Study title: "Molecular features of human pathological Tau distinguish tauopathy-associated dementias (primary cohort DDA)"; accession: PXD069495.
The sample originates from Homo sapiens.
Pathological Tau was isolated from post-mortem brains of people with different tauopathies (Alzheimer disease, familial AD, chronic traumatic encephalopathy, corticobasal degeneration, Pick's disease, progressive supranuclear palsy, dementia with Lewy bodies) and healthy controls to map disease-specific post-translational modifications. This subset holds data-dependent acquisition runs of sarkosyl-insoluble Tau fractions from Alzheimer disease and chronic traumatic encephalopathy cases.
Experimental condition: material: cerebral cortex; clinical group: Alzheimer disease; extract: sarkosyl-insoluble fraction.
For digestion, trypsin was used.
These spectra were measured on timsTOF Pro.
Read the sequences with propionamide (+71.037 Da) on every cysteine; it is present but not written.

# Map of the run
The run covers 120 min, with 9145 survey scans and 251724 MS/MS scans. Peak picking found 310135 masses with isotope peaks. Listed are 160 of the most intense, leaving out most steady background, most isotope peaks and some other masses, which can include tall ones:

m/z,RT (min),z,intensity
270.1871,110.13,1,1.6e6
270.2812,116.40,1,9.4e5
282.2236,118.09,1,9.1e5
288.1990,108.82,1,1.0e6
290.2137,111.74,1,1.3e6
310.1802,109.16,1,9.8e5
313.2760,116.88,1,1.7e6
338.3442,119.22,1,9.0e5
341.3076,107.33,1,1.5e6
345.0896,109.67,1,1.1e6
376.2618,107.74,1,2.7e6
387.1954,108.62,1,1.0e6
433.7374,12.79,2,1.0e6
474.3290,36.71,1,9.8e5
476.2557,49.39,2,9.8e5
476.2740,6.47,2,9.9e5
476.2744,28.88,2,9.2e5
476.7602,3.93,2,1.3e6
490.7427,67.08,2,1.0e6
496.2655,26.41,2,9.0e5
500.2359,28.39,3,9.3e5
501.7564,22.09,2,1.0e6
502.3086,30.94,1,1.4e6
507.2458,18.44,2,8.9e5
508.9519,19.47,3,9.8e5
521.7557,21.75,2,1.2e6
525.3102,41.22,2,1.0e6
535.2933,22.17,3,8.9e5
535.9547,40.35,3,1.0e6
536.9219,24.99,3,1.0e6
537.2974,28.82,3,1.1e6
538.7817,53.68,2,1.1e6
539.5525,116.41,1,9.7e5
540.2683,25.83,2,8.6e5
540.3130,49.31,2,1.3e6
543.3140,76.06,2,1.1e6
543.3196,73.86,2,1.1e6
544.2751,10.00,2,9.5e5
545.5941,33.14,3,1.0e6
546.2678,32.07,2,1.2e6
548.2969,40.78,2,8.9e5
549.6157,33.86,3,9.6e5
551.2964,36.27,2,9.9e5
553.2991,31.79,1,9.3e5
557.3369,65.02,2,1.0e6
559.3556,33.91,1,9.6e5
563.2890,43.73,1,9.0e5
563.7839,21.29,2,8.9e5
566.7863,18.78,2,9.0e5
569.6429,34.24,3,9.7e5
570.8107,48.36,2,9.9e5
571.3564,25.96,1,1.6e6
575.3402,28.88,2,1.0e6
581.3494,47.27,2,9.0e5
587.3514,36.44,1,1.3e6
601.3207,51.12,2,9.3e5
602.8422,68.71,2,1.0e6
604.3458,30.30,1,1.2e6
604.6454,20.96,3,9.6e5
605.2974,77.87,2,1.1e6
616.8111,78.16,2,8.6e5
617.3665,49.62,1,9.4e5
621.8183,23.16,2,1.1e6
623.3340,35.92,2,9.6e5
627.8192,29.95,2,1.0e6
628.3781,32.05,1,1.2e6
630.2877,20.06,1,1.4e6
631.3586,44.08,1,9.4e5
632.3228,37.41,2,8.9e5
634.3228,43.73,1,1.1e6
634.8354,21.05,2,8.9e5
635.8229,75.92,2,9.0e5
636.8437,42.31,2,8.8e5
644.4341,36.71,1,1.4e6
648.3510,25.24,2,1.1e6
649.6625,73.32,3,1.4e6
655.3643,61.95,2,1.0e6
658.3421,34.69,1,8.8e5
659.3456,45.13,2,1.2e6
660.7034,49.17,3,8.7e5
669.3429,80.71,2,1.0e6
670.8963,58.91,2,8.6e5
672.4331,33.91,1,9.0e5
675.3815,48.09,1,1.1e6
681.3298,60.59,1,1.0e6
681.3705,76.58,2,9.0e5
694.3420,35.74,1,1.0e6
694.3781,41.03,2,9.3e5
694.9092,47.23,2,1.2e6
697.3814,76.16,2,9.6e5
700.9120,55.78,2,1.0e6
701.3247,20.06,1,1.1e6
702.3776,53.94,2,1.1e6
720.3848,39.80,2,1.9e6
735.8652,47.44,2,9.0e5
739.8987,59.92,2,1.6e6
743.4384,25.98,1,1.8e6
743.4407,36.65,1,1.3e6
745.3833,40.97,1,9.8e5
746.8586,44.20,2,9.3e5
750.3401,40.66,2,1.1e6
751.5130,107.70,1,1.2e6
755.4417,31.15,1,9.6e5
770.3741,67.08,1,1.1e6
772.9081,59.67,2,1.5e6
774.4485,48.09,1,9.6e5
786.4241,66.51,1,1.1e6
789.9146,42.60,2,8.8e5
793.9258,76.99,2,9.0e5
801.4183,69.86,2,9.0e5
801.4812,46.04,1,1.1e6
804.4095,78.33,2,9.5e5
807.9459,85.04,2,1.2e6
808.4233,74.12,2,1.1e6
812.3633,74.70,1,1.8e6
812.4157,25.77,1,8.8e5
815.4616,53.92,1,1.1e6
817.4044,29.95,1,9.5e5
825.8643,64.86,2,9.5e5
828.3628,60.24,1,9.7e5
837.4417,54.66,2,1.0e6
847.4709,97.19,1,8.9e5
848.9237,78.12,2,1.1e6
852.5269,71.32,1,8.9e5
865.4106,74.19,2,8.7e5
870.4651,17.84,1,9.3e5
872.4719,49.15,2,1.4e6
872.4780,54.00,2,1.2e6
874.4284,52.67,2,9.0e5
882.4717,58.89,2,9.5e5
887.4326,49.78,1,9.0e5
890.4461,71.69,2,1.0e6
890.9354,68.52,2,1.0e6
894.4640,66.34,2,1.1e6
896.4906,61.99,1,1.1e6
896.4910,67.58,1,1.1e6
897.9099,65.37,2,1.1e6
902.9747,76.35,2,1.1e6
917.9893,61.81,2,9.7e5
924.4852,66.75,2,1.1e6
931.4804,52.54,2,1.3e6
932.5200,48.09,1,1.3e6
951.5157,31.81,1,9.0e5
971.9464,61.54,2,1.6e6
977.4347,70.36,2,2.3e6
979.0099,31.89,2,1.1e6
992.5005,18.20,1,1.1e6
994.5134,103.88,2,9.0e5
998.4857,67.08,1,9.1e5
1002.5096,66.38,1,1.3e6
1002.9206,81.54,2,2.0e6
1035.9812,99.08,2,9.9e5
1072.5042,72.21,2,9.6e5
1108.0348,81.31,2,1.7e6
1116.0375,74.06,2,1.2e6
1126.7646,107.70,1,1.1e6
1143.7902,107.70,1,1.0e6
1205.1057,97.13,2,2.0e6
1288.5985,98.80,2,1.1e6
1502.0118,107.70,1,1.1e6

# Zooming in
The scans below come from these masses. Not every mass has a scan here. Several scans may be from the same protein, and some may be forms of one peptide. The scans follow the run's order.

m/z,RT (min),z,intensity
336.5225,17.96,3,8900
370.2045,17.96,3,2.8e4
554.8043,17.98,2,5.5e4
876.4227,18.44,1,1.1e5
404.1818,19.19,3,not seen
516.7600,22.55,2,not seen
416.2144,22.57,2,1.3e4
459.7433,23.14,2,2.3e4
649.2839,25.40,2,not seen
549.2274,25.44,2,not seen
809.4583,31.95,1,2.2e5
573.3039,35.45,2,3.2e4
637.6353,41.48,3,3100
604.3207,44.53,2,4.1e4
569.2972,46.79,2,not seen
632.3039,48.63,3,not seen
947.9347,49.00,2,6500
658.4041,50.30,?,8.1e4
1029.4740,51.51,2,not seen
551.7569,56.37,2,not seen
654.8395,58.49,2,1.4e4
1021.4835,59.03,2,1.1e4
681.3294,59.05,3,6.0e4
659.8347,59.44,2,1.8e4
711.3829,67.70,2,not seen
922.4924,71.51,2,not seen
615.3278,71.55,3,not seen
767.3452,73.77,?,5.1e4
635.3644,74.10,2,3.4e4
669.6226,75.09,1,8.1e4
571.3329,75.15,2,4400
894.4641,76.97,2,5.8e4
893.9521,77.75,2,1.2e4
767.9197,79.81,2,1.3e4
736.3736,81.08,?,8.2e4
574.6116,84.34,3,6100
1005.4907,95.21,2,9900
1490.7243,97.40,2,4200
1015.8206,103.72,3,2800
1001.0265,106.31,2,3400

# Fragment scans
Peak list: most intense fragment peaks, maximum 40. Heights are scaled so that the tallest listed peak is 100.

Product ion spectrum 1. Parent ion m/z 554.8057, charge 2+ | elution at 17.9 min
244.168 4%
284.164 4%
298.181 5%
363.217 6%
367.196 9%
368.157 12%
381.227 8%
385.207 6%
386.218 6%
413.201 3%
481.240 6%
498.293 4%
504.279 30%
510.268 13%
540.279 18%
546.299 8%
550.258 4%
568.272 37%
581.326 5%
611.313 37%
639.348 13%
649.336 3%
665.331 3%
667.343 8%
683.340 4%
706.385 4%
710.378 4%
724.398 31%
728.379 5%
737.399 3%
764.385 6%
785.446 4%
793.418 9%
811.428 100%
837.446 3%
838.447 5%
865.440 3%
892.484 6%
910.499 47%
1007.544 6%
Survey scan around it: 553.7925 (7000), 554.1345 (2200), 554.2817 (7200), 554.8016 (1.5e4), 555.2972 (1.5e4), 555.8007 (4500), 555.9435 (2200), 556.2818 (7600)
Explained peaks: y2 at 244.168, b3 at 298.181, b4-H2O at 367.196, internal TEH at 368.157, y3 at 381.227, b4 at 385.207, internal ITEH at 481.240, b5 at 498.293, y9 2+ at 504.279, y4 at 510.268, p-NH3 2+ at 546.299, b6-H2O at 581.326, y5 at 611.313, y6-H2O at 706.385, b7-H2O at 710.378, y6 at 724.398, b7 at 728.379, y7-H2O at 793.418, y7 at 811.428, a8 at 837.446, b8 at 865.440, y8-H2O at 892.484, y8 at 910.499, y9 at 1007.544
Top candidate: TPVSITEHPK 0.99
Source protein: Cytoplasmic dynein 1 heavy chain 1 (DYNC1H1, Q14204)

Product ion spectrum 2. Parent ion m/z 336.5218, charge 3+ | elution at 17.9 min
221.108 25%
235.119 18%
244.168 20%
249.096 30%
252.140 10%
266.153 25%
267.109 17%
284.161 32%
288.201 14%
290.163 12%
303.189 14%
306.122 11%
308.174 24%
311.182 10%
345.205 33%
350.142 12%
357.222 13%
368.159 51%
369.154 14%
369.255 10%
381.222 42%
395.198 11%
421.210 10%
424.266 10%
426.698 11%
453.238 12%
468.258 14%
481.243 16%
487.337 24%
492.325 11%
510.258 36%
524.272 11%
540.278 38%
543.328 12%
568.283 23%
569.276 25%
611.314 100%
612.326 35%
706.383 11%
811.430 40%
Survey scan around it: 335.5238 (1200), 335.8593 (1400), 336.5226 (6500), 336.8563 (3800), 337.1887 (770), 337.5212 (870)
Against scan 1, the neutral mass is about 101.05 Da lighter. The two peak together, so the shorter may have broken off the longer in the ion source. Recurring here: that scan's y2, y3, y4, y5 and y7. Moved by the same mass: that scan's b4 to 284.161 (b3 here).
Explained peaks: y2 at 244.168, b3-H2O at 266.153, b3 at 284.161, internal TEH at 368.159, y3 at 381.222, internal ITEH at 481.243, y4 at 510.258, y5 at 611.314, y6-H2O at 706.383, y7 at 811.430
Top candidate: PVSITEHPK 0.99
Source protein: Cytoplasmic dynein 1 heavy chain 1 (DYNC1H1, Q14204)

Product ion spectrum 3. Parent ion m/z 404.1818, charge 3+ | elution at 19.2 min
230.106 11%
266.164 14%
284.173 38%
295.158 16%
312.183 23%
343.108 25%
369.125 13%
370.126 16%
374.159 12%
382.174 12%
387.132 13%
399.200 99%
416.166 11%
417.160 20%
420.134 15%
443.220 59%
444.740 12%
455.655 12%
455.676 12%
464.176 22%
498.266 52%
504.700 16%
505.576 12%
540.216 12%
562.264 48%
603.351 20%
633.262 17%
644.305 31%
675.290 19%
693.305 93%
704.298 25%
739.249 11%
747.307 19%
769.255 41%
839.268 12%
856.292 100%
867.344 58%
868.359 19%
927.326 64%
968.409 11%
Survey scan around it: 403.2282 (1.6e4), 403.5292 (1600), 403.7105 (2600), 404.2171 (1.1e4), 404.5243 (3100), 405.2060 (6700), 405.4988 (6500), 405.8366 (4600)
Explained peaks: y2-H2O at 266.164, y2 at 284.173, y3-NH3 at 382.174, y3 at 399.200, y8-H2O 2+ at 540.216, y4 at 562.264, y5-H2O at 675.290, y5 at 693.305, y6 at 867.344, y7 at 968.409
Top candidate: LETCMYDHK 0.99
Source protein: Cytoplasmic dynein 1 heavy chain 1 (DYNC1H1, Q14204)

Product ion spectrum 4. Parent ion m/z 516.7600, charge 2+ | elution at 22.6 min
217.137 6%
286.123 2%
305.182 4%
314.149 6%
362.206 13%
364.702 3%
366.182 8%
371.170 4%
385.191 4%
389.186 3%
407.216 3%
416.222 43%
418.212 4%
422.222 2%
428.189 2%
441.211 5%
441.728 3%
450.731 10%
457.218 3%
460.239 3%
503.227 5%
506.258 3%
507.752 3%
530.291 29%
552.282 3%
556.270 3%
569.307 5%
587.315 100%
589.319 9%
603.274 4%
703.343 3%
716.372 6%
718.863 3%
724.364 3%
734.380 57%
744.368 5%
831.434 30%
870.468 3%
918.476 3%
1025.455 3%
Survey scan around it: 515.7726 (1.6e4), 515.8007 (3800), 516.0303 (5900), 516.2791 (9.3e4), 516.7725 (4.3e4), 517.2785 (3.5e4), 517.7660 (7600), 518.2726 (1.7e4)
Explained peaks: y3 at 305.182, y4 at 362.206, y9-H2O 2+ at 407.216, y9 2+ at 416.222, b5-H2O at 428.189, y10-H2O 2+ at 450.731, b6 at 503.227, p-H2O 2+ at 507.752, y6 at 530.291, y7-H2O at 569.307, y7 at 587.315, y8-H2O at 716.372, y8 at 734.380, y9 at 831.434, y10 at 918.476
Top candidate: GGSPFGPAGTGK 0.99
Source protein: Cytoplasmic dynein 1 heavy chain 1 (DYNC1H1, Q14204)

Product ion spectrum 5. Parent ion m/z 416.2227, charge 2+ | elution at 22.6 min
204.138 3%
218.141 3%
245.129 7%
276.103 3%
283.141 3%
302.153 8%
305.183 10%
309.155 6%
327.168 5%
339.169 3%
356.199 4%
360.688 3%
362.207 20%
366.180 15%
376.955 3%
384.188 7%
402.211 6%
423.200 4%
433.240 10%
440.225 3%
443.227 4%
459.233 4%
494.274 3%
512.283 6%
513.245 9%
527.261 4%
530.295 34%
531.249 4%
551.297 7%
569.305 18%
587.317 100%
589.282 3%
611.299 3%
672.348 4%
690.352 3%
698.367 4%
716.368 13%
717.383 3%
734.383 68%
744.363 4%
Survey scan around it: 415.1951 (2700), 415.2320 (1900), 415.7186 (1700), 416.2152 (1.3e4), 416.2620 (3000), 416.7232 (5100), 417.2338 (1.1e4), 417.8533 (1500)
Compared with scan 4, the neutral mass is about 201.07 Da lighter. Shared peaks include that scan's y3, y4, y6, y7 and y8. Moved by the same mass: scan 4's b6 to 302.153 (b3 here).
Explained peaks: b2 at 245.129, internal GPAG at 283.141, b3 at 302.153, y3 at 305.183, internal PAGT at 327.168, y4 at 362.207, internal PAGTG at 384.188, y5 at 433.240, y6-H2O at 512.283, b6 at 527.261, y6 at 530.295, y7-H2O at 569.305, y7 at 587.317, y8-H2O at 716.368, y8 at 734.383
Top candidate: PFGPAGTGK 0.99
Source protein: Cytoplasmic dynein 1 heavy chain 1 (DYNC1H1, Q14204)

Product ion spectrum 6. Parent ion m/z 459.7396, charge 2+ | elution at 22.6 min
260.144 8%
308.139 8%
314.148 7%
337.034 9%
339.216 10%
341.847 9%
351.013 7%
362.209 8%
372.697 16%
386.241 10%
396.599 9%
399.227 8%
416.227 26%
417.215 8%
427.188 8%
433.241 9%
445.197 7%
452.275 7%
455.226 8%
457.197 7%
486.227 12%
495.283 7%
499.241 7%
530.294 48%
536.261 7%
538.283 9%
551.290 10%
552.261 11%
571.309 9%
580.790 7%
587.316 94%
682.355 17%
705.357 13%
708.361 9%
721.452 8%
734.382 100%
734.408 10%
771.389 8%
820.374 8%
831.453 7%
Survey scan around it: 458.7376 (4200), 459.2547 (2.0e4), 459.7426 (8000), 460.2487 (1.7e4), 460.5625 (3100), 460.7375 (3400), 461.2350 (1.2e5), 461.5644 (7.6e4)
Against scan 5, the neutral mass is about 87.03 Da heavier. The peaks in common include that scan's y4, y5, y6, y7 and y8.
Explained peaks: b3-H2O at 314.148, y4 at 362.209, y9 2+ at 416.227, y5 at 433.241, b5 at 486.227, y6 at 530.294, y7 at 587.316, y8 at 734.382
Top candidate: SPFGPAGTGK 0.99
Source protein: Cytoplasmic dynein 1 heavy chain 1 (DYNC1H1, Q14204)

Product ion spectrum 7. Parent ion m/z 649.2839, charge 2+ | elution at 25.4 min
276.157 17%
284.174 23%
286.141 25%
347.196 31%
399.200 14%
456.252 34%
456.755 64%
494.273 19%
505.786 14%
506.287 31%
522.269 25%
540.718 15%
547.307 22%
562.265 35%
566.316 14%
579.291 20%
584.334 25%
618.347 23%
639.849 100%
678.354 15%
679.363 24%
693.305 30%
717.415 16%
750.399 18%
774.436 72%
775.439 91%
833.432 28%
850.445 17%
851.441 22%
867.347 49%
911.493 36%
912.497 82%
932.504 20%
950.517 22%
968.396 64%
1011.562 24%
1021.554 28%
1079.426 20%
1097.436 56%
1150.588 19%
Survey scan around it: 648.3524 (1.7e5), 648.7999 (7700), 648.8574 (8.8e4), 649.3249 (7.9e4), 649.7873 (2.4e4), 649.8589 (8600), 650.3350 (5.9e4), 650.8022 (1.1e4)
Against scan 3, this peptide measures about 87.03 Da heavier. Shared peaks include that scan's y2, y3, y4, y5, y6 and y7.
Explained peaks: y2 at 284.174, y3 at 399.200, y8-NH3 2+ at 540.718, y4 at 562.265, y5 at 693.305, y6 at 867.347, y7 at 968.396, y8-H2O at 1079.426, y8 at 1097.436
Top candidate: SLETCMYDHK 0.99
Source protein: Cytoplasmic dynein 1 heavy chain 1 (DYNC1H1, Q14204)
Further peaks fit a co-eluting peptide: EGVVHGVATVAEK (2+), giving y2 at 276.157, b3 at 286.141, y3 at 347.196, b5 at 522.269, y5 at 547.307, b6 at 579.291, y6 at 618.347, b7 at 678.354, y7 at 717.415, y8 at 774.436, b9 at 850.445, y9 at 911.493

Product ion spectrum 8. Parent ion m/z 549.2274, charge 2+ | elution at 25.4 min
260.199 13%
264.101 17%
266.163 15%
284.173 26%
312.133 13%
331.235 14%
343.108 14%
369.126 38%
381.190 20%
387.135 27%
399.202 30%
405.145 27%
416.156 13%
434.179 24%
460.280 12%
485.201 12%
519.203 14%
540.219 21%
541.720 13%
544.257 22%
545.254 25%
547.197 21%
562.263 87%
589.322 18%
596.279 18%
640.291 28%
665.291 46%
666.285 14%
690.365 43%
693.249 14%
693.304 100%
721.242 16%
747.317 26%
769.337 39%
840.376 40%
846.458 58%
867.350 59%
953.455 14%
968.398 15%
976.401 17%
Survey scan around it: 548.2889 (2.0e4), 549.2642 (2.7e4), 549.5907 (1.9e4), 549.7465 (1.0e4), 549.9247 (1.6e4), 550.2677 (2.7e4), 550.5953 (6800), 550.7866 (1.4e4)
Against scan 3, this peptide measures about 113.08 Da lighter. The peaks in common include scan 3's y2, y3, y4, y5, y6 and y7.
Explained peaks: y2-H2O at 266.163, y2 at 284.173, y3-H2O at 381.190, b3-H2O at 387.135, y3 at 399.202, b3 at 405.145, internal YDH at 416.156, y6 2+ at 434.179, p-H2O 2+ at 540.219, y4-H2O at 544.257, internal MYDH at 547.197, y4 at 562.263, y5 at 693.304, y6 at 867.350, y7 at 968.398
Top candidate: ETCMYDHK 0.99
Source protein: Cytoplasmic dynein 1 heavy chain 1 (DYNC1H1, Q14204)

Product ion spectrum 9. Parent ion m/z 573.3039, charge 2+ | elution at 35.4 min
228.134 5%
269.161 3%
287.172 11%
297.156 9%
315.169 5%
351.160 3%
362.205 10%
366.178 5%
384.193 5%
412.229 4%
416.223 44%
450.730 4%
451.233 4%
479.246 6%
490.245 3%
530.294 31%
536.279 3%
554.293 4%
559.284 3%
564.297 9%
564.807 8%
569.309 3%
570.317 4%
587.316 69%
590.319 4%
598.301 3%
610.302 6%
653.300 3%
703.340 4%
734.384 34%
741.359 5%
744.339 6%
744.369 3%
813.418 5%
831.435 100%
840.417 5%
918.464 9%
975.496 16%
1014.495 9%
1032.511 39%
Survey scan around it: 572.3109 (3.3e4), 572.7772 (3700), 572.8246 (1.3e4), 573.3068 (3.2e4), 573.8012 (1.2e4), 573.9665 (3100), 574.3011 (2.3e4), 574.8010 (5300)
Relative to scan 4, the neutral mass is about 113.09 Da heavier. Shared peaks include that scan's y4, y6, y7, y8, y9, y9 2+ and y10.
Explained peaks: b3 at 228.134, y3-H2O at 287.172, b4-H2O at 297.156, b4 at 315.169, y4 at 362.205, y9 2+ at 416.223, y10-H2O 2+ at 450.730, y10-NH3 2+ at 451.233, y11-H2O 2+ at 479.246, y6 at 530.294, b6 at 559.284, p-H2O 2+ at 564.297, y7-H2O at 569.309, y7 at 587.316, b7-H2O at 598.301, y8 at 734.384, y9-H2O at 813.418, y9 at 831.435, y10 at 918.464, y11 at 975.496, y12-H2O at 1014.495, y12 at 1032.511
Top candidate: LGGSPFGPAGTGK 0.99
Source protein: Cytoplasmic dynein 1 heavy chain 1 (DYNC1H1, Q14204)

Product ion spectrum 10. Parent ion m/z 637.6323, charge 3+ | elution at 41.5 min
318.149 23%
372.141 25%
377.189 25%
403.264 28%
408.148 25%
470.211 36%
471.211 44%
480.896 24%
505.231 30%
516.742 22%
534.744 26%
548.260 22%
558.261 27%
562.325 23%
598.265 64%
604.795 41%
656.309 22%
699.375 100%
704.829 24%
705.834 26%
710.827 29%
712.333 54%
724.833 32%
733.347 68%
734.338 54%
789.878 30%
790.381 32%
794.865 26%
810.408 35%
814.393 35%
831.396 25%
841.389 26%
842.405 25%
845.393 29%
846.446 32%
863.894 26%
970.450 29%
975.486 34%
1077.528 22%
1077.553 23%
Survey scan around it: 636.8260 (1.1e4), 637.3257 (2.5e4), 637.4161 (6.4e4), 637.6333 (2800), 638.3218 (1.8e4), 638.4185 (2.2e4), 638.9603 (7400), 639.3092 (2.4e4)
Explained peaks: internal M[+15.9949]LG at 318.149, y5 at 562.325, y6 at 699.375, y12 2+ at 704.829, y13-NH3 2+ at 724.833, y13 2+ at 733.347, y14 2+ at 789.878, y14 2+ iso1 at 790.381, y7 at 846.446, y8 at 975.486
Top candidate: GQM[+15.9949]LGSNMTEFHSQISK 0.90
Source protein: Cytoplasmic dynein 1 heavy chain 1 (DYNC1H1, Q14204)

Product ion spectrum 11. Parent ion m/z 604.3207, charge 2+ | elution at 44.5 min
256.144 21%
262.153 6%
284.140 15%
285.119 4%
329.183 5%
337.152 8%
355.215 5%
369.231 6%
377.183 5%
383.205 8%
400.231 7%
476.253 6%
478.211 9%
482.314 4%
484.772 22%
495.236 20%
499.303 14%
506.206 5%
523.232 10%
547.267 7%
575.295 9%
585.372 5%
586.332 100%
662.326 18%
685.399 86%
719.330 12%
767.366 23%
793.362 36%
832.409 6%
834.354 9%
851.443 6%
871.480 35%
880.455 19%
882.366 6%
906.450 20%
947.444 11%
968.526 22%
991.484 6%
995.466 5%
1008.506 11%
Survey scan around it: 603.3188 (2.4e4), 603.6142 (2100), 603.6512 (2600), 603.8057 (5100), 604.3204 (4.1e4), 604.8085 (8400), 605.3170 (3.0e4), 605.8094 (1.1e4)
Explained peaks: internal PW-CO at 256.144, internal PW at 284.140, b3 at 337.152, y3-NH3 at 383.205, y3 at 400.231, y8-NH3 2+ at 476.253, y8 2+ at 484.772, a4 at 495.236, y4 at 499.303, b4-NH3 at 506.206, b4 at 523.232, y5 at 586.332, y6 at 685.399, y7 at 871.480, y8 at 968.526
Top candidate: [-18.0106]-EQPWVSVQPR 0.75
Source protein: Cytoplasmic dynein 1 heavy chain 1 (DYNC1H1, Q14204), if the peptide is right

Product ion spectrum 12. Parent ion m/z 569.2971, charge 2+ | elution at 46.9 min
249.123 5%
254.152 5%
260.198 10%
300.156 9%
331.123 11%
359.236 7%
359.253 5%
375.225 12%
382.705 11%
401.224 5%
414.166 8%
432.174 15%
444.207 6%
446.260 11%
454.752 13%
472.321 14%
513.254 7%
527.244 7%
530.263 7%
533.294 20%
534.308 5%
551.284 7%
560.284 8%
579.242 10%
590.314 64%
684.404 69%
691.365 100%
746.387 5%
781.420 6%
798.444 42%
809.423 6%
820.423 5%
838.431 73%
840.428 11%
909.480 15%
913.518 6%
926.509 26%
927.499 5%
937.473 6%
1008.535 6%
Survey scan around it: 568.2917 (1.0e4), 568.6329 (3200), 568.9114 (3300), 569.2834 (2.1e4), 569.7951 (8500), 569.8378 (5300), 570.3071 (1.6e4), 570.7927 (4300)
Explained peaks: internal FT at 249.123, y2 at 260.198, b3 at 300.156, internal GSAD at 331.123, y3 at 375.225, y4 at 446.260, b5-H2O at 530.263, y5 at 533.294, p-H2O 2+ at 560.284, y6 at 590.314, y7 at 691.365, y8-H2O at 820.423, y8 at 838.431, y10 at 1008.535
Top candidate: EGIFTGSADIK 0.99
Source protein: Cytoplasmic dynein 1 heavy chain 1 (DYNC1H1, Q14204)

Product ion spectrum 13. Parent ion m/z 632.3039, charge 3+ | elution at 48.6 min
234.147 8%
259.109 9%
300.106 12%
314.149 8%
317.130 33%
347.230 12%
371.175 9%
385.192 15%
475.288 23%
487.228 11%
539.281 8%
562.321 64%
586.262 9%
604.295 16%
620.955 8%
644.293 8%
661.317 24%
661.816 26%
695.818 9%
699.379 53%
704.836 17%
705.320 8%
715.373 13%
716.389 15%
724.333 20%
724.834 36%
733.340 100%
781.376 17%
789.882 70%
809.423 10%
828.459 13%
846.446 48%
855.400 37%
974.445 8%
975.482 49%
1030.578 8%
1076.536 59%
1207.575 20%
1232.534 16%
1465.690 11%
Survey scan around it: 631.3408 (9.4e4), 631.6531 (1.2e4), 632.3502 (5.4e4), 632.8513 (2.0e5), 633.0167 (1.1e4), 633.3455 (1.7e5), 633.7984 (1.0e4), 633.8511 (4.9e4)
Compared with scan 10, the neutral mass is about 15.99 Da lighter. Shared peaks include scan 10's y5, y6, y7, y8, y12 2+, y13 2+ and y14 2+.
Explained peaks: y2 at 234.147, b3-NH3 at 300.106, b3 at 317.130, y3 at 347.230, y4 at 475.288, b5 at 487.228, y5 at 562.321, y10 2+ at 604.295, y11 2+ at 661.317, y11 2+ iso1 at 661.816, y12-H2O 2+ at 695.818, y6 at 699.379, y12 2+ at 704.836, y13-H2O 2+ at 724.333, y13-NH3 2+ at 724.834, y13 2+ at 733.340, y14-NH3 2+ at 781.376, y14 2+ at 789.882, y7 at 846.446, y15 2+ at 855.400, y8 at 975.482, y9 at 1076.536, y10 at 1207.575, y13 at 1465.690
Top candidate: GQMLGSNMTEFHSQISK 0.99
Source protein: Cytoplasmic dynein 1 heavy chain 1 (DYNC1H1, Q14204)

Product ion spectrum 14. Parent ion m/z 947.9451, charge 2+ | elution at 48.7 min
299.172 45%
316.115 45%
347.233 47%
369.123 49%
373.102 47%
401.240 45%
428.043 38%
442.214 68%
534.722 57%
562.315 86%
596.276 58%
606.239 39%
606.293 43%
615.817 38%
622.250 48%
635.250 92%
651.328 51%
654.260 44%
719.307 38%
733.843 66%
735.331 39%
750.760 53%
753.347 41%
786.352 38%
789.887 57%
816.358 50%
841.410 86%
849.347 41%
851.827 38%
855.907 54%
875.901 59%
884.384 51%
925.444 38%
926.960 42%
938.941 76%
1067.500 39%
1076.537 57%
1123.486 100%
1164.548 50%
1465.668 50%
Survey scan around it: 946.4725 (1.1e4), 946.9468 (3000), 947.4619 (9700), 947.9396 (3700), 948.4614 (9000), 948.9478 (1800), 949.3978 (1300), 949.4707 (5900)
The same neutral mass as scan 13, at another charge and at about the same time. Shared peaks include that scan's y3, y5, y9, y13 and y14 2+.
Explained peaks: y3 at 347.233, y5 at 562.315, y14 2+ at 789.887, p-H2O 2+ at 938.941, y9 at 1076.537, y13 at 1465.668
Top candidate: GQMLGSNMTEFHSQISK 0.65
Source protein: Cytoplasmic dynein 1 heavy chain 1 (DYNC1H1, Q14204), if the peptide is right

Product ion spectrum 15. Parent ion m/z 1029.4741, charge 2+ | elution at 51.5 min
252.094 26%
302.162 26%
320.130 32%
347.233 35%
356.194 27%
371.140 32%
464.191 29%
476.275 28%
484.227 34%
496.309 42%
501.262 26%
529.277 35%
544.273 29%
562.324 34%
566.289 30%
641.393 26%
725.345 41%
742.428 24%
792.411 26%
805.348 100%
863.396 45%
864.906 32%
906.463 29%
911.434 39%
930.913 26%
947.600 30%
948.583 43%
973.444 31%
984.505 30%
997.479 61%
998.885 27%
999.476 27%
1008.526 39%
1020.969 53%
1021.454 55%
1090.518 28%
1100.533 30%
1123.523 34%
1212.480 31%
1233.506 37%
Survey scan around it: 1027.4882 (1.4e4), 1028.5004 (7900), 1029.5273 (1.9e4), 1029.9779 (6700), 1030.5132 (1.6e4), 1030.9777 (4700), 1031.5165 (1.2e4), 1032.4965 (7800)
Explained peaks: y3 at 347.233, b4 at 464.191, y5 at 562.324, y15 2+ at 863.396, p-NH3 2+ at 1020.969, b11 at 1212.480
Top candidate: FGQMLGSNM[+15.9949]TEFHSQISK 0.80; else FGQM[+15.9949]LGSNMTEFHSQISK 0.05
The site of the modification is ambiguous.
Source protein: Cytoplasmic dynein 1 heavy chain 1 (DYNC1H1, Q14204)

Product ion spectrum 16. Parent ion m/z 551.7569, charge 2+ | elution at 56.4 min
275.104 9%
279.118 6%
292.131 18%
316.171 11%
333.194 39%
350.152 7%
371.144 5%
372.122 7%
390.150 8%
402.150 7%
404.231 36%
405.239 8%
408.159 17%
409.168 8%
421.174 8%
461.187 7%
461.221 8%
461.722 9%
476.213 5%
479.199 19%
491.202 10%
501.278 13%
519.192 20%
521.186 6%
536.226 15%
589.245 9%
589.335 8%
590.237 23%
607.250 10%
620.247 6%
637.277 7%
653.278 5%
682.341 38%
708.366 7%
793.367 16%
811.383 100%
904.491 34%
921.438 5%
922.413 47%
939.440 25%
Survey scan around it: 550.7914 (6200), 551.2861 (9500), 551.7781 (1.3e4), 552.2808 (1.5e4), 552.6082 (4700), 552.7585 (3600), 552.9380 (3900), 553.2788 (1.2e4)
Explained peaks: b2-NH3 at 275.104, internal MF at 279.118, b2 at 292.131, y2-NH3 at 316.171, y2 at 333.194, internal MFA at 350.152, internal EMF-H2O at 390.150, y3 at 404.231, internal EMF at 408.159, b3 at 421.174, y7-H2O 2+ at 461.221, y7-H2O 2+ iso1 at 461.722, internal EMFA at 479.199, y5 at 682.341, y6-H2O at 793.367, y6 at 811.383, y7-H2O at 921.438, y7-NH3 at 922.413, y7 at 939.440
Top candidate: YQEMFAWK 0.99
Source protein: Cytoplasmic dynein 1 heavy chain 1 (DYNC1H1, Q14204)

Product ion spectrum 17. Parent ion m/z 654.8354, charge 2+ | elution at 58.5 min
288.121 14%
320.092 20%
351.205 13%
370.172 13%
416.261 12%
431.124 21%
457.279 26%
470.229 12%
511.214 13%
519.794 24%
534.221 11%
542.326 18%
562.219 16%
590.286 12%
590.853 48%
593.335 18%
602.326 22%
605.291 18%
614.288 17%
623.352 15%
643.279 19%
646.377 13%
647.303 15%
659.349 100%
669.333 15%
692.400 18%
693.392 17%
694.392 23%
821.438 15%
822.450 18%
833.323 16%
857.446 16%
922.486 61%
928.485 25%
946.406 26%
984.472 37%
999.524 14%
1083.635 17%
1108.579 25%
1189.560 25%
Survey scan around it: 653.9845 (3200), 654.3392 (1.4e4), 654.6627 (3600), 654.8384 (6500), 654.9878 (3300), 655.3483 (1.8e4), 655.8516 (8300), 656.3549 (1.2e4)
Explained peaks: b3 at 288.121, y3 at 351.205, b5-H2O at 470.229, y5 at 593.335, y6 at 692.400, y7 at 821.438, y8 at 922.486, y10 at 1108.579
Top candidate: AESVTEVEIFGK 0.99
Source protein: Cytoplasmic dynein 1 heavy chain 1 (DYNC1H1, Q14204)

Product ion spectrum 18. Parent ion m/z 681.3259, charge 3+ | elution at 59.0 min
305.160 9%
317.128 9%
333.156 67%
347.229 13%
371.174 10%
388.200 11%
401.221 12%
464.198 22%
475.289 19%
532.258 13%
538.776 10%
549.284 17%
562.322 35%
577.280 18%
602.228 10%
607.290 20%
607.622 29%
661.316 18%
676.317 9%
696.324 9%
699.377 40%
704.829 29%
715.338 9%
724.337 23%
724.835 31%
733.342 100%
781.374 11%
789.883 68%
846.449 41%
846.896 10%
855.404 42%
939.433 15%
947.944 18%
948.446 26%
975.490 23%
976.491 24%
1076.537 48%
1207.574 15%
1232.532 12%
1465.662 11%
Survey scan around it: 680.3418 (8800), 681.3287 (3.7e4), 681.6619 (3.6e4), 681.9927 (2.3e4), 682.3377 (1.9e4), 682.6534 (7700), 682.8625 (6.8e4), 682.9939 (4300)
Relative to scan 13, this peptide measures about 147.07 Da heavier. The peaks in common include that scan's y9, y10, y11 2+, y12 2+, y13, y13 2+, y14 2+ and y15 2+. Moved by the same mass: that scan's b3 to 464.198 (b4 here).
Explained peaks: a3 at 305.160, internal GQM at 317.128, b3 at 333.156, y3 at 347.229, b4 at 464.198, y4 at 475.289, y9 2+ at 538.776, a5 at 549.284, y5 at 562.322, b5 at 577.280, y11 2+ at 661.316, y12-NH3 2+ at 696.324, y6 at 699.377, y12 2+ at 704.829, y13-H2O 2+ at 724.337, y13-NH3 2+ at 724.835, y13 2+ at 733.342, y14-NH3 2+ at 781.374, y14 2+ at 789.883, y7 at 846.449, y15-NH3 2+ at 846.896, y15 2+ at 855.404, y17 2+ at 947.944, y17 2+ iso1 at 948.446, y8 at 975.490, y8 iso1 at 976.491, y9 at 1076.537, y10 at 1207.574, y13 at 1465.662
Top candidate: FGQMLGSNMTEFHSQISK 0.99
Source protein: Cytoplasmic dynein 1 heavy chain 1 (DYNC1H1, Q14204)

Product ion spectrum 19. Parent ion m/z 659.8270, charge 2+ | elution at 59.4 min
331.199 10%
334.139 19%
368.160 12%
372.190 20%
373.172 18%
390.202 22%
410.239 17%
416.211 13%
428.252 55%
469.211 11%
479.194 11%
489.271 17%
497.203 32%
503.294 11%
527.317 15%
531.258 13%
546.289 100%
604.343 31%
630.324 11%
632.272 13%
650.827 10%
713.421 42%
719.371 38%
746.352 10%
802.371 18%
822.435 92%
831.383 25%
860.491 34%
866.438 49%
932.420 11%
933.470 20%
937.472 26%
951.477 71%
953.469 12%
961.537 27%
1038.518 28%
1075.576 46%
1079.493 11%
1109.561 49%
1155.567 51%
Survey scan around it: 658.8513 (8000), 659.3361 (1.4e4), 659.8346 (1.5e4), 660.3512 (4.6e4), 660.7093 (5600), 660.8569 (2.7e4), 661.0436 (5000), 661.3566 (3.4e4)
Explained peaks: internal GFE at 334.139, b3 at 368.160, y3-H2O at 372.190, y3-NH3 at 373.172, y3 at 390.202, a4 at 469.211, b4-H2O at 479.194, y4 at 489.271, b4 at 497.203, y5 at 546.289, y7 at 822.435, y8-H2O at 933.470, y8 at 951.477, y10 at 1155.567
Top candidate: YGFEYLGVQDK 0.99
Source protein: Cytoplasmic dynein 1 heavy chain 1 (DYNC1H1, Q14204)

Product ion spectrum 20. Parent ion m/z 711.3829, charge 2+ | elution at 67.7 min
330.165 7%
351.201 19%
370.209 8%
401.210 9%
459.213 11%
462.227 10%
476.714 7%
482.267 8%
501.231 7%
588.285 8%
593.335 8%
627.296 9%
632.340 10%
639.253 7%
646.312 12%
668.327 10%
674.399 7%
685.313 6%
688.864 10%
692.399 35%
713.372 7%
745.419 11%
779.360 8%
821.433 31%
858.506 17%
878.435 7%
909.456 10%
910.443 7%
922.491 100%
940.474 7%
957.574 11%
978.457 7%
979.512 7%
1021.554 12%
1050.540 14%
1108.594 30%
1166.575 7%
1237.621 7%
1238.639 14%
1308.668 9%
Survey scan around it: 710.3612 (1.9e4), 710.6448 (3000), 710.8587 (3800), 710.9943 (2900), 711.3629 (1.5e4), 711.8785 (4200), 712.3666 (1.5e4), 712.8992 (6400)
Relative to scan 17, this peptide measures about 113.09 Da heavier. Shared peaks include scan 17's y3, y5, y6, y7, y8 and y10. Shifted by that mass: scan 17's b3 to 401.210 (b4 here).
Explained peaks: internal VTE at 330.165, y3 at 351.201, b4 at 401.210, internal TEVE at 459.213, b5-H2O at 482.267, y5 at 593.335, y12-NH3 2+ at 646.312, y6-H2O at 674.399, y6 at 692.399, y7 at 821.433, y8 at 922.491, b9-H2O at 940.474, y9 at 1021.554, y10 at 1108.594, y11 at 1237.621, y12 at 1308.668
Top candidate: LAESVTEVEIFGK 0.99
Source protein: Cytoplasmic dynein 1 heavy chain 1 (DYNC1H1, Q14204)

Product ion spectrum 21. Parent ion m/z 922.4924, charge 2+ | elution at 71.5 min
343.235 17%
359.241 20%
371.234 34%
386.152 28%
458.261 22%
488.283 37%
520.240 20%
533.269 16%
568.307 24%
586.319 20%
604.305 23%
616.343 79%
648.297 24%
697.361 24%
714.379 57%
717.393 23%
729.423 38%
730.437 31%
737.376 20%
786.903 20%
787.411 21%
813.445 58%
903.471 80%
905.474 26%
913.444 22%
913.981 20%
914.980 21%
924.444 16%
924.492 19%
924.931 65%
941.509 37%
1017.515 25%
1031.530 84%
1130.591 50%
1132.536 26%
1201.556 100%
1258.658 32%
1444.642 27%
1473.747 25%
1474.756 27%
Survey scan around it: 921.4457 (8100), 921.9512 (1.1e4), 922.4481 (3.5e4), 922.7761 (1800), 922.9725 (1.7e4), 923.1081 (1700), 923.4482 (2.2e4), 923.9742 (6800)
Explained peaks: y3 at 359.241, b5 at 458.261, y4 at 488.283, b6-H2O at 568.307, b6 at 586.319, y5 at 616.343, b7 at 714.379, y6 at 729.423, y12 2+ at 737.376, b8 at 813.445, y7 at 903.471, p-NH3 2+ at 913.981, b9 at 941.509, y8 at 1031.530, y9 at 1130.591, y10 at 1258.658, y12 at 1473.747, y12 iso1 at 1474.756
Top candidate: LSAVSQQVQCIQEALR 0.99
Source protein: Cytoplasmic dynein 1 heavy chain 1 (DYNC1H1, Q14204)

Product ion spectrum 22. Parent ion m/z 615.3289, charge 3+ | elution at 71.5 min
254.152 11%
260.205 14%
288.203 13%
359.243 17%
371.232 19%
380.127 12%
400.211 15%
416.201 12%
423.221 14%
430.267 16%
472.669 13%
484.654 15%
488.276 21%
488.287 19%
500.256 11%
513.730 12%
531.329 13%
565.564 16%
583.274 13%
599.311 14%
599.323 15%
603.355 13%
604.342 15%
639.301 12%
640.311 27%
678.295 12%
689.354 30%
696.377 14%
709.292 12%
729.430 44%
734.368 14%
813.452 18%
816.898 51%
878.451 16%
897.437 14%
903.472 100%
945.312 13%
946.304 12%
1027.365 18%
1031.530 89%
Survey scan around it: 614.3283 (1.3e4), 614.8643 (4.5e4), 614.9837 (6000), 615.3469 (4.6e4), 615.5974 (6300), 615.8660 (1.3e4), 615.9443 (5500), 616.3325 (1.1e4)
The same neutral mass as scan 21, in a different charge state and at about the same time. The peaks in common include that scan's b8, y3, y4, y6, y7 and y8.
Explained peaks: b3-H2O at 254.152, y2 at 288.203, y3 at 359.243, b4 at 371.232, internal QCI at 416.201, y4 at 488.287, y5-NH3 at 599.311, b7-H2O at 696.377, y6 at 729.430, b8 at 813.452, y7 at 903.472, y8 at 1031.530
Top candidate: LSAVSQQVQCIQEALR 0.90
Source protein: Cytoplasmic dynein 1 heavy chain 1 (DYNC1H1, Q14204)

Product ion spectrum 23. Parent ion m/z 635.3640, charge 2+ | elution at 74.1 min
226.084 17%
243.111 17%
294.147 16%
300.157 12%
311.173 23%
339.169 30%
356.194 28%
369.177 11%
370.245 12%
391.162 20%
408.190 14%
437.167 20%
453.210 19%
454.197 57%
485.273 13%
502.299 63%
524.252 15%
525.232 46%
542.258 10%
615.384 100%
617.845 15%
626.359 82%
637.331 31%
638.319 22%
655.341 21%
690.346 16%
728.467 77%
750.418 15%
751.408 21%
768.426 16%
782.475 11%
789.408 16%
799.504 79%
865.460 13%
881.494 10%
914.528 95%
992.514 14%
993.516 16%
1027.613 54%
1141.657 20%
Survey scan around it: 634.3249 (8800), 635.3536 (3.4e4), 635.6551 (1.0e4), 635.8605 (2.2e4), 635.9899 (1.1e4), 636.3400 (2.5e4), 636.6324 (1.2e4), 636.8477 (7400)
Explained peaks: b2-NH3 at 226.084, b2 at 243.111, internal LDA at 300.157, b3-NH3 at 339.169, b3 at 356.194, y3-H2O at 370.245, b4-H2O at 453.210, b4-NH3 at 454.197, y4-NH3 at 485.273, y4 at 502.299, b5-H2O at 524.252, b5-NH3 at 525.232, b5 at 542.258, y5 at 615.384, p-H2O 2+ at 626.359, b6-H2O at 637.331, b6-NH3 at 638.319, b6 at 655.341, y6 at 728.467, b7-H2O at 750.418, b7 at 768.426, y7-NH3 at 782.475, y7 at 799.504, y8 at 914.528, b9-H2O at 992.514, b9-H2O iso1 at 993.516, y9 at 1027.613, y10 at 1141.657
Top candidate: QNLDALLNQLK 0.99
Source protein: Cytoplasmic dynein 1 heavy chain 1 (DYNC1H1, Q14204)

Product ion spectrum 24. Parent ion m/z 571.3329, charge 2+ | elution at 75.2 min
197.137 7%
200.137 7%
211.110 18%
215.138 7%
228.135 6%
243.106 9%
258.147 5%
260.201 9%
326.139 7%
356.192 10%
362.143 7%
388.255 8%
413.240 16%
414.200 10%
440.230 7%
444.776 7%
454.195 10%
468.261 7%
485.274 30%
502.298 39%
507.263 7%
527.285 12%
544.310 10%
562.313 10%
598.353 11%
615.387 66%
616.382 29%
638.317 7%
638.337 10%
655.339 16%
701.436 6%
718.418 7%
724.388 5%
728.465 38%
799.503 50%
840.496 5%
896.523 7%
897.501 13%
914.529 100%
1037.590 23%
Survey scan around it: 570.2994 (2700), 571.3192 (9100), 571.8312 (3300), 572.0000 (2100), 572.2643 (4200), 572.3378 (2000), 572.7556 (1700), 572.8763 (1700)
Relative to scan 23, this peptide measures about 128.06 Da lighter. Shared peaks include scan 23's y4, y5, y6, y7 and y8. Moved by the same mass: that scan's b3 to 228.135 (b2 here), b5 to 414.200 (b4 here), b6 to 527.285 (b5 here).
Explained peaks: a2 at 200.137, b2-NH3 at 211.110, b2 at 228.135, y2 at 260.201, b3-NH3 at 326.139, internal LNQ at 356.192, y3 at 388.255, internal LDAL at 413.240, b4 at 414.200, y4-NH3 at 485.274, y4 at 502.298, b5 at 527.285, y5-NH3 at 598.353, y5 at 615.387, y6 at 728.465, y7 at 799.503, y8-H2O at 896.523, y8-NH3 at 897.501, y8 at 914.529
Top candidate: NLDALLNQLK 0.99
Source protein: Cytoplasmic dynein 1 heavy chain 1 (DYNC1H1, Q14204)

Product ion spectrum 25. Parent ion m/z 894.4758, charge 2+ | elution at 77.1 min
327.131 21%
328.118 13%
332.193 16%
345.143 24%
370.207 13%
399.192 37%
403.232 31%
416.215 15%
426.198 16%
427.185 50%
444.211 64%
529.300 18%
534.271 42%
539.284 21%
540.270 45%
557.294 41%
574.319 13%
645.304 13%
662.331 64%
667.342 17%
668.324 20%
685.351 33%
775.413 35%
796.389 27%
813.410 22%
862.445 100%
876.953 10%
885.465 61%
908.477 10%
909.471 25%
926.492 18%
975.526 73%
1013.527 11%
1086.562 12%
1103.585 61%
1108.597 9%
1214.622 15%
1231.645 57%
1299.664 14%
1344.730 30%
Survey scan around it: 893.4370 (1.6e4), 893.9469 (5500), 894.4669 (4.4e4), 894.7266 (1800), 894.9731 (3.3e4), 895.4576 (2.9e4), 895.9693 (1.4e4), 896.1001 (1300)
Explained peaks: b3-H2O at 327.131, b3-NH3 at 328.118, y3 at 332.193, b3 at 345.143, internal LQQ at 370.207, y4 at 403.232, a4 at 416.215, b4-H2O at 426.198, b4-NH3 at 427.185, b4 at 444.211, a5 at 529.300, y5 at 534.271, b5-H2O at 539.284, b5-NH3 at 540.270, b5 at 557.294, y6-NH3 at 645.304, y6 at 662.331, b6-H2O at 667.342, b6-NH3 at 668.324, b6 at 685.351, y7 at 775.413, b7-NH3 at 796.389, b7 at 813.410, y8 at 862.445, p-H2O 2+ at 885.465, b8-H2O at 908.477, b8-NH3 at 909.471, b8 at 926.492, y9 at 975.526, b9 at 1013.527, y10-NH3 at 1086.562, y10 at 1103.585, b10-H2O at 1108.597, y11-NH3 at 1214.622, y11 at 1231.645, y12 at 1344.730
Top candidate: QTDVLQQLSIQMANAK 0.99
Source protein: Cytoplasmic dynein 1 heavy chain 1 (DYNC1H1, Q14204)

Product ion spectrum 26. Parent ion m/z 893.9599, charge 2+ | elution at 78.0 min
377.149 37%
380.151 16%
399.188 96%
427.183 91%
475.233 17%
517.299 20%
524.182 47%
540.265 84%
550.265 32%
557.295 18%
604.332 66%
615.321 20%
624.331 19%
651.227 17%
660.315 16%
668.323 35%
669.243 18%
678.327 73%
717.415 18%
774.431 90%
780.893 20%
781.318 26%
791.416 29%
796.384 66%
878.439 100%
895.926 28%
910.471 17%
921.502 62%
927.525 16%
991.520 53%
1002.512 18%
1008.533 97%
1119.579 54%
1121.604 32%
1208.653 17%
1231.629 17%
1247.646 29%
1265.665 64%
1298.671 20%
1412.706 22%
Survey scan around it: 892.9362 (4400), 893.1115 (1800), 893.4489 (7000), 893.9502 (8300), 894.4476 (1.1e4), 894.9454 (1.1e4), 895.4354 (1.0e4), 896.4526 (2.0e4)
Explained peaks: a4 at 399.188, b4 at 427.183, b5 at 540.265, y5 at 550.265, y11-H2O 2+ at 615.321, y11 2+ at 624.331, b6 at 668.323, y6 at 678.327, y7 at 791.416, b7 at 796.384, y8 at 878.439, y9-CH4SO at 927.525, y9 at 991.520, y10 at 1119.579, y11 at 1247.646
Top candidate: [-17.0265]-QTDVLQQLSIQM[+15.9949]ANAK 0.99
Source protein: Cytoplasmic dynein 1 heavy chain 1 (DYNC1H1, Q14204)
Further peaks fit a co-eluting peptide: NDFM[+15.9949]GSLSFGISELQK (2+), giving y4 at 517.299, b4 at 524.182, y5 at 604.332, y6 at 717.415, y7 at 774.431, b7 at 781.318, y8 at 921.502, y9 at 1008.533, y11 at 1208.653, y13 at 1412.706

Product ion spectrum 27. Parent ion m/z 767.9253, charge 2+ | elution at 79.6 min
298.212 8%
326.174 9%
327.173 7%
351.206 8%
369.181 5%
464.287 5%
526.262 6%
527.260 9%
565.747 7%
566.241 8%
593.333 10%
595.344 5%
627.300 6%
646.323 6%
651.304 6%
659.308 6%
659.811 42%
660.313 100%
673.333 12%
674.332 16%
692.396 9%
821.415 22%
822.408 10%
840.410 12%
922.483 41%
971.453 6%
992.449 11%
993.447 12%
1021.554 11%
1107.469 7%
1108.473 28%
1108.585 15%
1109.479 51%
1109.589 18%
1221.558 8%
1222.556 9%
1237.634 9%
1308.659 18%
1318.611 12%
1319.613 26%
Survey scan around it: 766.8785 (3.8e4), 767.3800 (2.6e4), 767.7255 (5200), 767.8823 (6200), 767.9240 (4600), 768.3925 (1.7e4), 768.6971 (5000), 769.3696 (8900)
Compared with scan 20, this peptide measures about 113.08 Da heavier. The peaks in common include that scan's y3, y5, y6, y8, y9, y10, y11 and y12.
Explained peaks: b3 at 298.212, y3 at 351.206, y4 at 464.287, y5 at 593.333, b6-H2O at 595.344, y12-NH3 2+ at 646.323, y6 at 692.396, y8 at 922.483, y9 at 1021.554, y10 at 1108.585, y10 iso1 at 1109.589, y11 at 1237.634, y12 at 1308.659
Top candidate: LLAESVTEVEIFGK 0.99
Source protein: Cytoplasmic dynein 1 heavy chain 1 (DYNC1H1, Q14204)
Further peaks fit a co-eluting peptide: TIPIDGDFFSYTR (2+), giving y4 at 526.262, y5 at 673.333, y8 at 992.449, y9 at 1107.469

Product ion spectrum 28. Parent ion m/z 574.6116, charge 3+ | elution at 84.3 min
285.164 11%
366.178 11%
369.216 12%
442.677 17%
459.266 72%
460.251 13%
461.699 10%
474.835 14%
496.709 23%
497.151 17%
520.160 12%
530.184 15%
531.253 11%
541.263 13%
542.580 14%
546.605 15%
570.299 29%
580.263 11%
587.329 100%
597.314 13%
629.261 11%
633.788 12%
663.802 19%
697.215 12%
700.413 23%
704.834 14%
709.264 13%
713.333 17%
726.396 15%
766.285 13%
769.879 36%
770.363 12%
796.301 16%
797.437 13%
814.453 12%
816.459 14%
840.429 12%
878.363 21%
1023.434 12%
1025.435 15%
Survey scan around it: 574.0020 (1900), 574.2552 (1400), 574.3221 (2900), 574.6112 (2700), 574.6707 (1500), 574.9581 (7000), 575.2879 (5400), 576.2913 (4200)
Explained peaks: y4 at 459.266, y5-NH3 at 570.299, y5 at 587.329, y6 at 700.413, y7-NH3 at 797.437, y7 at 814.453
Top candidate: SPLVMDVLNIQGVQR and an iron(III) ion in place of three protons (+52.911 Da), position not fixed by the fragments 0.40
Source protein: Cytoplasmic dynein 1 heavy chain 1 (DYNC1H1, Q14204), if the peptide is right

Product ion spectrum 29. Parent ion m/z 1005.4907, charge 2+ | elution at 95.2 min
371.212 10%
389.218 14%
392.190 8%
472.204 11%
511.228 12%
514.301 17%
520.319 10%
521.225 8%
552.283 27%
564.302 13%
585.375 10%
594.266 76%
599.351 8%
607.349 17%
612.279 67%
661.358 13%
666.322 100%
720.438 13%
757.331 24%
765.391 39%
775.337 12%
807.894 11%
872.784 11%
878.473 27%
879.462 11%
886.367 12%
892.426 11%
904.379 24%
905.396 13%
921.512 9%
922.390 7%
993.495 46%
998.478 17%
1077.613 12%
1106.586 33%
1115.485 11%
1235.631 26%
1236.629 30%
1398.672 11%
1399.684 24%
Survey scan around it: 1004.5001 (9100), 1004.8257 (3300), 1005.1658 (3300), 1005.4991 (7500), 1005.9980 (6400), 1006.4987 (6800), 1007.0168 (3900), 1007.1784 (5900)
Explained peaks: y3 at 389.218, b4 at 511.228, internal YELD at 521.225, y4 at 552.283, b5-H2O at 594.266, b5 at 612.279, y5 at 666.322, b6-H2O at 757.331, y6 at 765.391, b6 at 775.337, y7 at 878.473, b7-H2O at 886.367, b7 at 904.379, y8 at 993.495, y9 at 1106.586, b9-NH3 at 1115.485, y10 at 1235.631, y10 iso1 at 1236.629, y11 at 1398.672
Top candidate: [-18.0106]-EVWNTYELDLVNYQNK 0.75
Source protein: Cytoplasmic dynein 1 heavy chain 1 (DYNC1H1, Q14204), if the peptide is right

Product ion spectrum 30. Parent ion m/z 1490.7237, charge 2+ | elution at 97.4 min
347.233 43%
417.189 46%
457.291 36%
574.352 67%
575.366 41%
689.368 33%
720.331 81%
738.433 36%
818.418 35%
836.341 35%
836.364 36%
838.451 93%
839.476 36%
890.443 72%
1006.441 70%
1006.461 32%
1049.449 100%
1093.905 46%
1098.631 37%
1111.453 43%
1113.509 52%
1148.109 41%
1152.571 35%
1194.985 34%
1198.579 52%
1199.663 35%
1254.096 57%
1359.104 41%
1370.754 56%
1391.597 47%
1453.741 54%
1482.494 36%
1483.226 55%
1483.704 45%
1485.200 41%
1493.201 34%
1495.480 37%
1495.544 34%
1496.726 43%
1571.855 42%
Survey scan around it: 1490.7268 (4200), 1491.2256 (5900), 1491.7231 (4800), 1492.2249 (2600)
Explained peaks: y3 at 347.233, y5 at 574.352, y7 at 838.451, b19-H2O 2+ at 1006.441, b9 at 1049.449, y9 at 1098.631, b21-H2O 2+ at 1113.509, y10 at 1199.663, b13-H2O at 1391.597, y14 at 1571.855
Top candidate: [-17.0265]-QELEQHSVDTASTSDAVTFITYVQSLK 0.90
Source protein: Cytoplasmic dynein 1 heavy chain 1 (DYNC1H1, Q14204)

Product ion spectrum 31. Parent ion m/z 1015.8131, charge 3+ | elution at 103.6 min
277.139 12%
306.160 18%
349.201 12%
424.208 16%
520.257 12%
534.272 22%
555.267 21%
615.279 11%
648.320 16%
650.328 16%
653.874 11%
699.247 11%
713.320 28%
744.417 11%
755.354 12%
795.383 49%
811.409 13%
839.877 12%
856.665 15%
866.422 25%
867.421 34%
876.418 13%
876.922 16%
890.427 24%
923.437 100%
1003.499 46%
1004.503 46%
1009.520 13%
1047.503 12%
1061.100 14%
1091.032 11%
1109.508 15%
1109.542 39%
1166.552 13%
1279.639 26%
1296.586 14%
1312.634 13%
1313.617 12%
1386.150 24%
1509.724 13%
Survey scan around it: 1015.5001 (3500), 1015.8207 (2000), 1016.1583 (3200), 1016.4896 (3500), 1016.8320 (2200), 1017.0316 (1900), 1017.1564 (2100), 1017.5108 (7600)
Explained peaks: y2 at 306.160, b4 at 520.257, y4 at 534.272, y9 2+ at 555.267, y5 at 648.320, y6 at 795.383, y7 at 866.422, b7 at 890.427, y8 at 923.437, b8 at 1003.499, b8 iso1 at 1004.503, y9 at 1109.508, b9 at 1166.552, b10 at 1279.639
Top candidate: FQFPPSWLYIDNIEGEWGAFNDIMR 0.99
Source protein: Cytoplasmic dynein 1 heavy chain 1 (DYNC1H1, Q14204)

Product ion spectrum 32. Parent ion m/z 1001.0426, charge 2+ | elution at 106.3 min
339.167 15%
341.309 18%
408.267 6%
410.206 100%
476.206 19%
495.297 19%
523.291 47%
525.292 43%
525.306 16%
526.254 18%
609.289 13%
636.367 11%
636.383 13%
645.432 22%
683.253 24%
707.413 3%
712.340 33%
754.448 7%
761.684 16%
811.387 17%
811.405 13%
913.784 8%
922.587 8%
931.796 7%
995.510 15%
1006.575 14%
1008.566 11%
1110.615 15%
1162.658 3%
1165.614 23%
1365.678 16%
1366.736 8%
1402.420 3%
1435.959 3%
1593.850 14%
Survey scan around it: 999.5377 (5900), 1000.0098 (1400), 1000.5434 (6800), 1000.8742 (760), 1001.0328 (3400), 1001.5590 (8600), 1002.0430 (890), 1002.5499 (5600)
Explained peaks: b3 at 339.167, b4 at 410.206, a5 at 495.297, b5 at 523.291, y4 at 526.254, b6 at 636.367, b7 at 707.413, y5 at 712.340, y6 at 811.405, y8 at 995.510, b10 at 1006.575, y10 at 1165.614, y12 at 1365.678
Top candidate: [-18.0106]-EVQALIAEGIALVWESYK 0.75
Source protein: Cytoplasmic dynein 1 heavy chain 1 (DYNC1H1, Q14204), if the peptide is right

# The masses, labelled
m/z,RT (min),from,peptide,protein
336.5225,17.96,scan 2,PVSITEHPK,DYNC1H1
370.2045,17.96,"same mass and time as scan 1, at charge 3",TPVSITEHPK,DYNC1H1
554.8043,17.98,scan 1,TPVSITEHPK,DYNC1H1
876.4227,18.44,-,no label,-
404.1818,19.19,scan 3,LETCMYDHK,DYNC1H1
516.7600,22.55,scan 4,GGSPFGPAGTGK,DYNC1H1
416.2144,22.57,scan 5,PFGPAGTGK,DYNC1H1
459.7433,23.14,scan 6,SPFGPAGTGK,DYNC1H1
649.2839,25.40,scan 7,SLETCMYDHK,DYNC1H1
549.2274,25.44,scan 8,ETCMYDHK,DYNC1H1
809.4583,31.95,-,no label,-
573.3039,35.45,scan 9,LGGSPFGPAGTGK,DYNC1H1
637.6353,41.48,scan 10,GQM[+15.9949]LGSNMTEFHSQISK,DYNC1H1
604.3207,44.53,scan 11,[-18.0106]-EQPWVSVQPR (uncertain),"DYNC1H1, if the peptide is right"
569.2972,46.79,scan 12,EGIFTGSADIK,DYNC1H1
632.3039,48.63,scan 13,GQMLGSNMTEFHSQISK,DYNC1H1
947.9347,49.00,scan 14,GQMLGSNMTEFHSQISK (uncertain),"DYNC1H1, if the peptide is right"
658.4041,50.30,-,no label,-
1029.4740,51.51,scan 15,FGQMLGSNM[+15.9949]TEFHSQISK (site uncertain),DYNC1H1
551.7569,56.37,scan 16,YQEMFAWK,DYNC1H1
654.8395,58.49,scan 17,AESVTEVEIFGK,DYNC1H1
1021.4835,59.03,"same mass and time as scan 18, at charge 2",FGQMLGSNMTEFHSQISK,DYNC1H1
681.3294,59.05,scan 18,FGQMLGSNMTEFHSQISK,DYNC1H1
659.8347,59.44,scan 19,YGFEYLGVQDK,DYNC1H1
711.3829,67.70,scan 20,LAESVTEVEIFGK,DYNC1H1
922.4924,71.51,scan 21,LSAVSQQVQCIQEALR,DYNC1H1
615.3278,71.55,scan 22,LSAVSQQVQCIQEALR,DYNC1H1
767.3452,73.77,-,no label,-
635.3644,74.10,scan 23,QNLDALLNQLK,DYNC1H1
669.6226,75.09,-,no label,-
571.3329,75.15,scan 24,NLDALLNQLK,DYNC1H1
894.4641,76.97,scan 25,QTDVLQQLSIQMANAK,DYNC1H1
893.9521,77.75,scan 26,[-17.0265]-QTDVLQQLSIQM[+15.9949]ANAK,DYNC1H1
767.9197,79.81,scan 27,LLAESVTEVEIFGK,DYNC1H1
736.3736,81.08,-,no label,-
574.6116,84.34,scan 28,"SPLVMDVLNIQGVQR and an iron(III) ion in place of three protons (+52.911 Da), position not fixed by the fragments (only a guess)","DYNC1H1, if the peptide is right"
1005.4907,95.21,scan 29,[-18.0106]-EVWNTYELDLVNYQNK (uncertain),"DYNC1H1, if the peptide is right"
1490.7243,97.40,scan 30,[-17.0265]-QELEQHSVDTASTSDAVTFITYVQSLK,DYNC1H1
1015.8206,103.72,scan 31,FQFPPSWLYIDNIEGEWGAFNDIMR,DYNC1H1
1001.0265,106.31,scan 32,[-18.0106]-EVQALIAEGIALVWESYK (uncertain),"DYNC1H1, if the peptide is right"

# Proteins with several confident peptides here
- Scans 1, 2, 3, 4, 5, 6, 7, 8, 9, 10, 12, 13, 15, 16, 17, 18, 19, 20, 21, 22, 23, 24, 25, 26, 27, 30 and 31: 23 peptides of Cytoplasmic dynein 1 heavy chain 1 (DYNC1H1, Q14204). These scans cover residues 863-872, 983-990, 1131-1148, 1151-1177, 1202-1226, 1361-1371, 1548-1558, 1688-1697, 1716-1729, 1850-1865, 1868-1878, 1900-1912 and 1968-1983 of its 4646 residues. Scans 11, 14, 28, 29 and 32 may belong here too.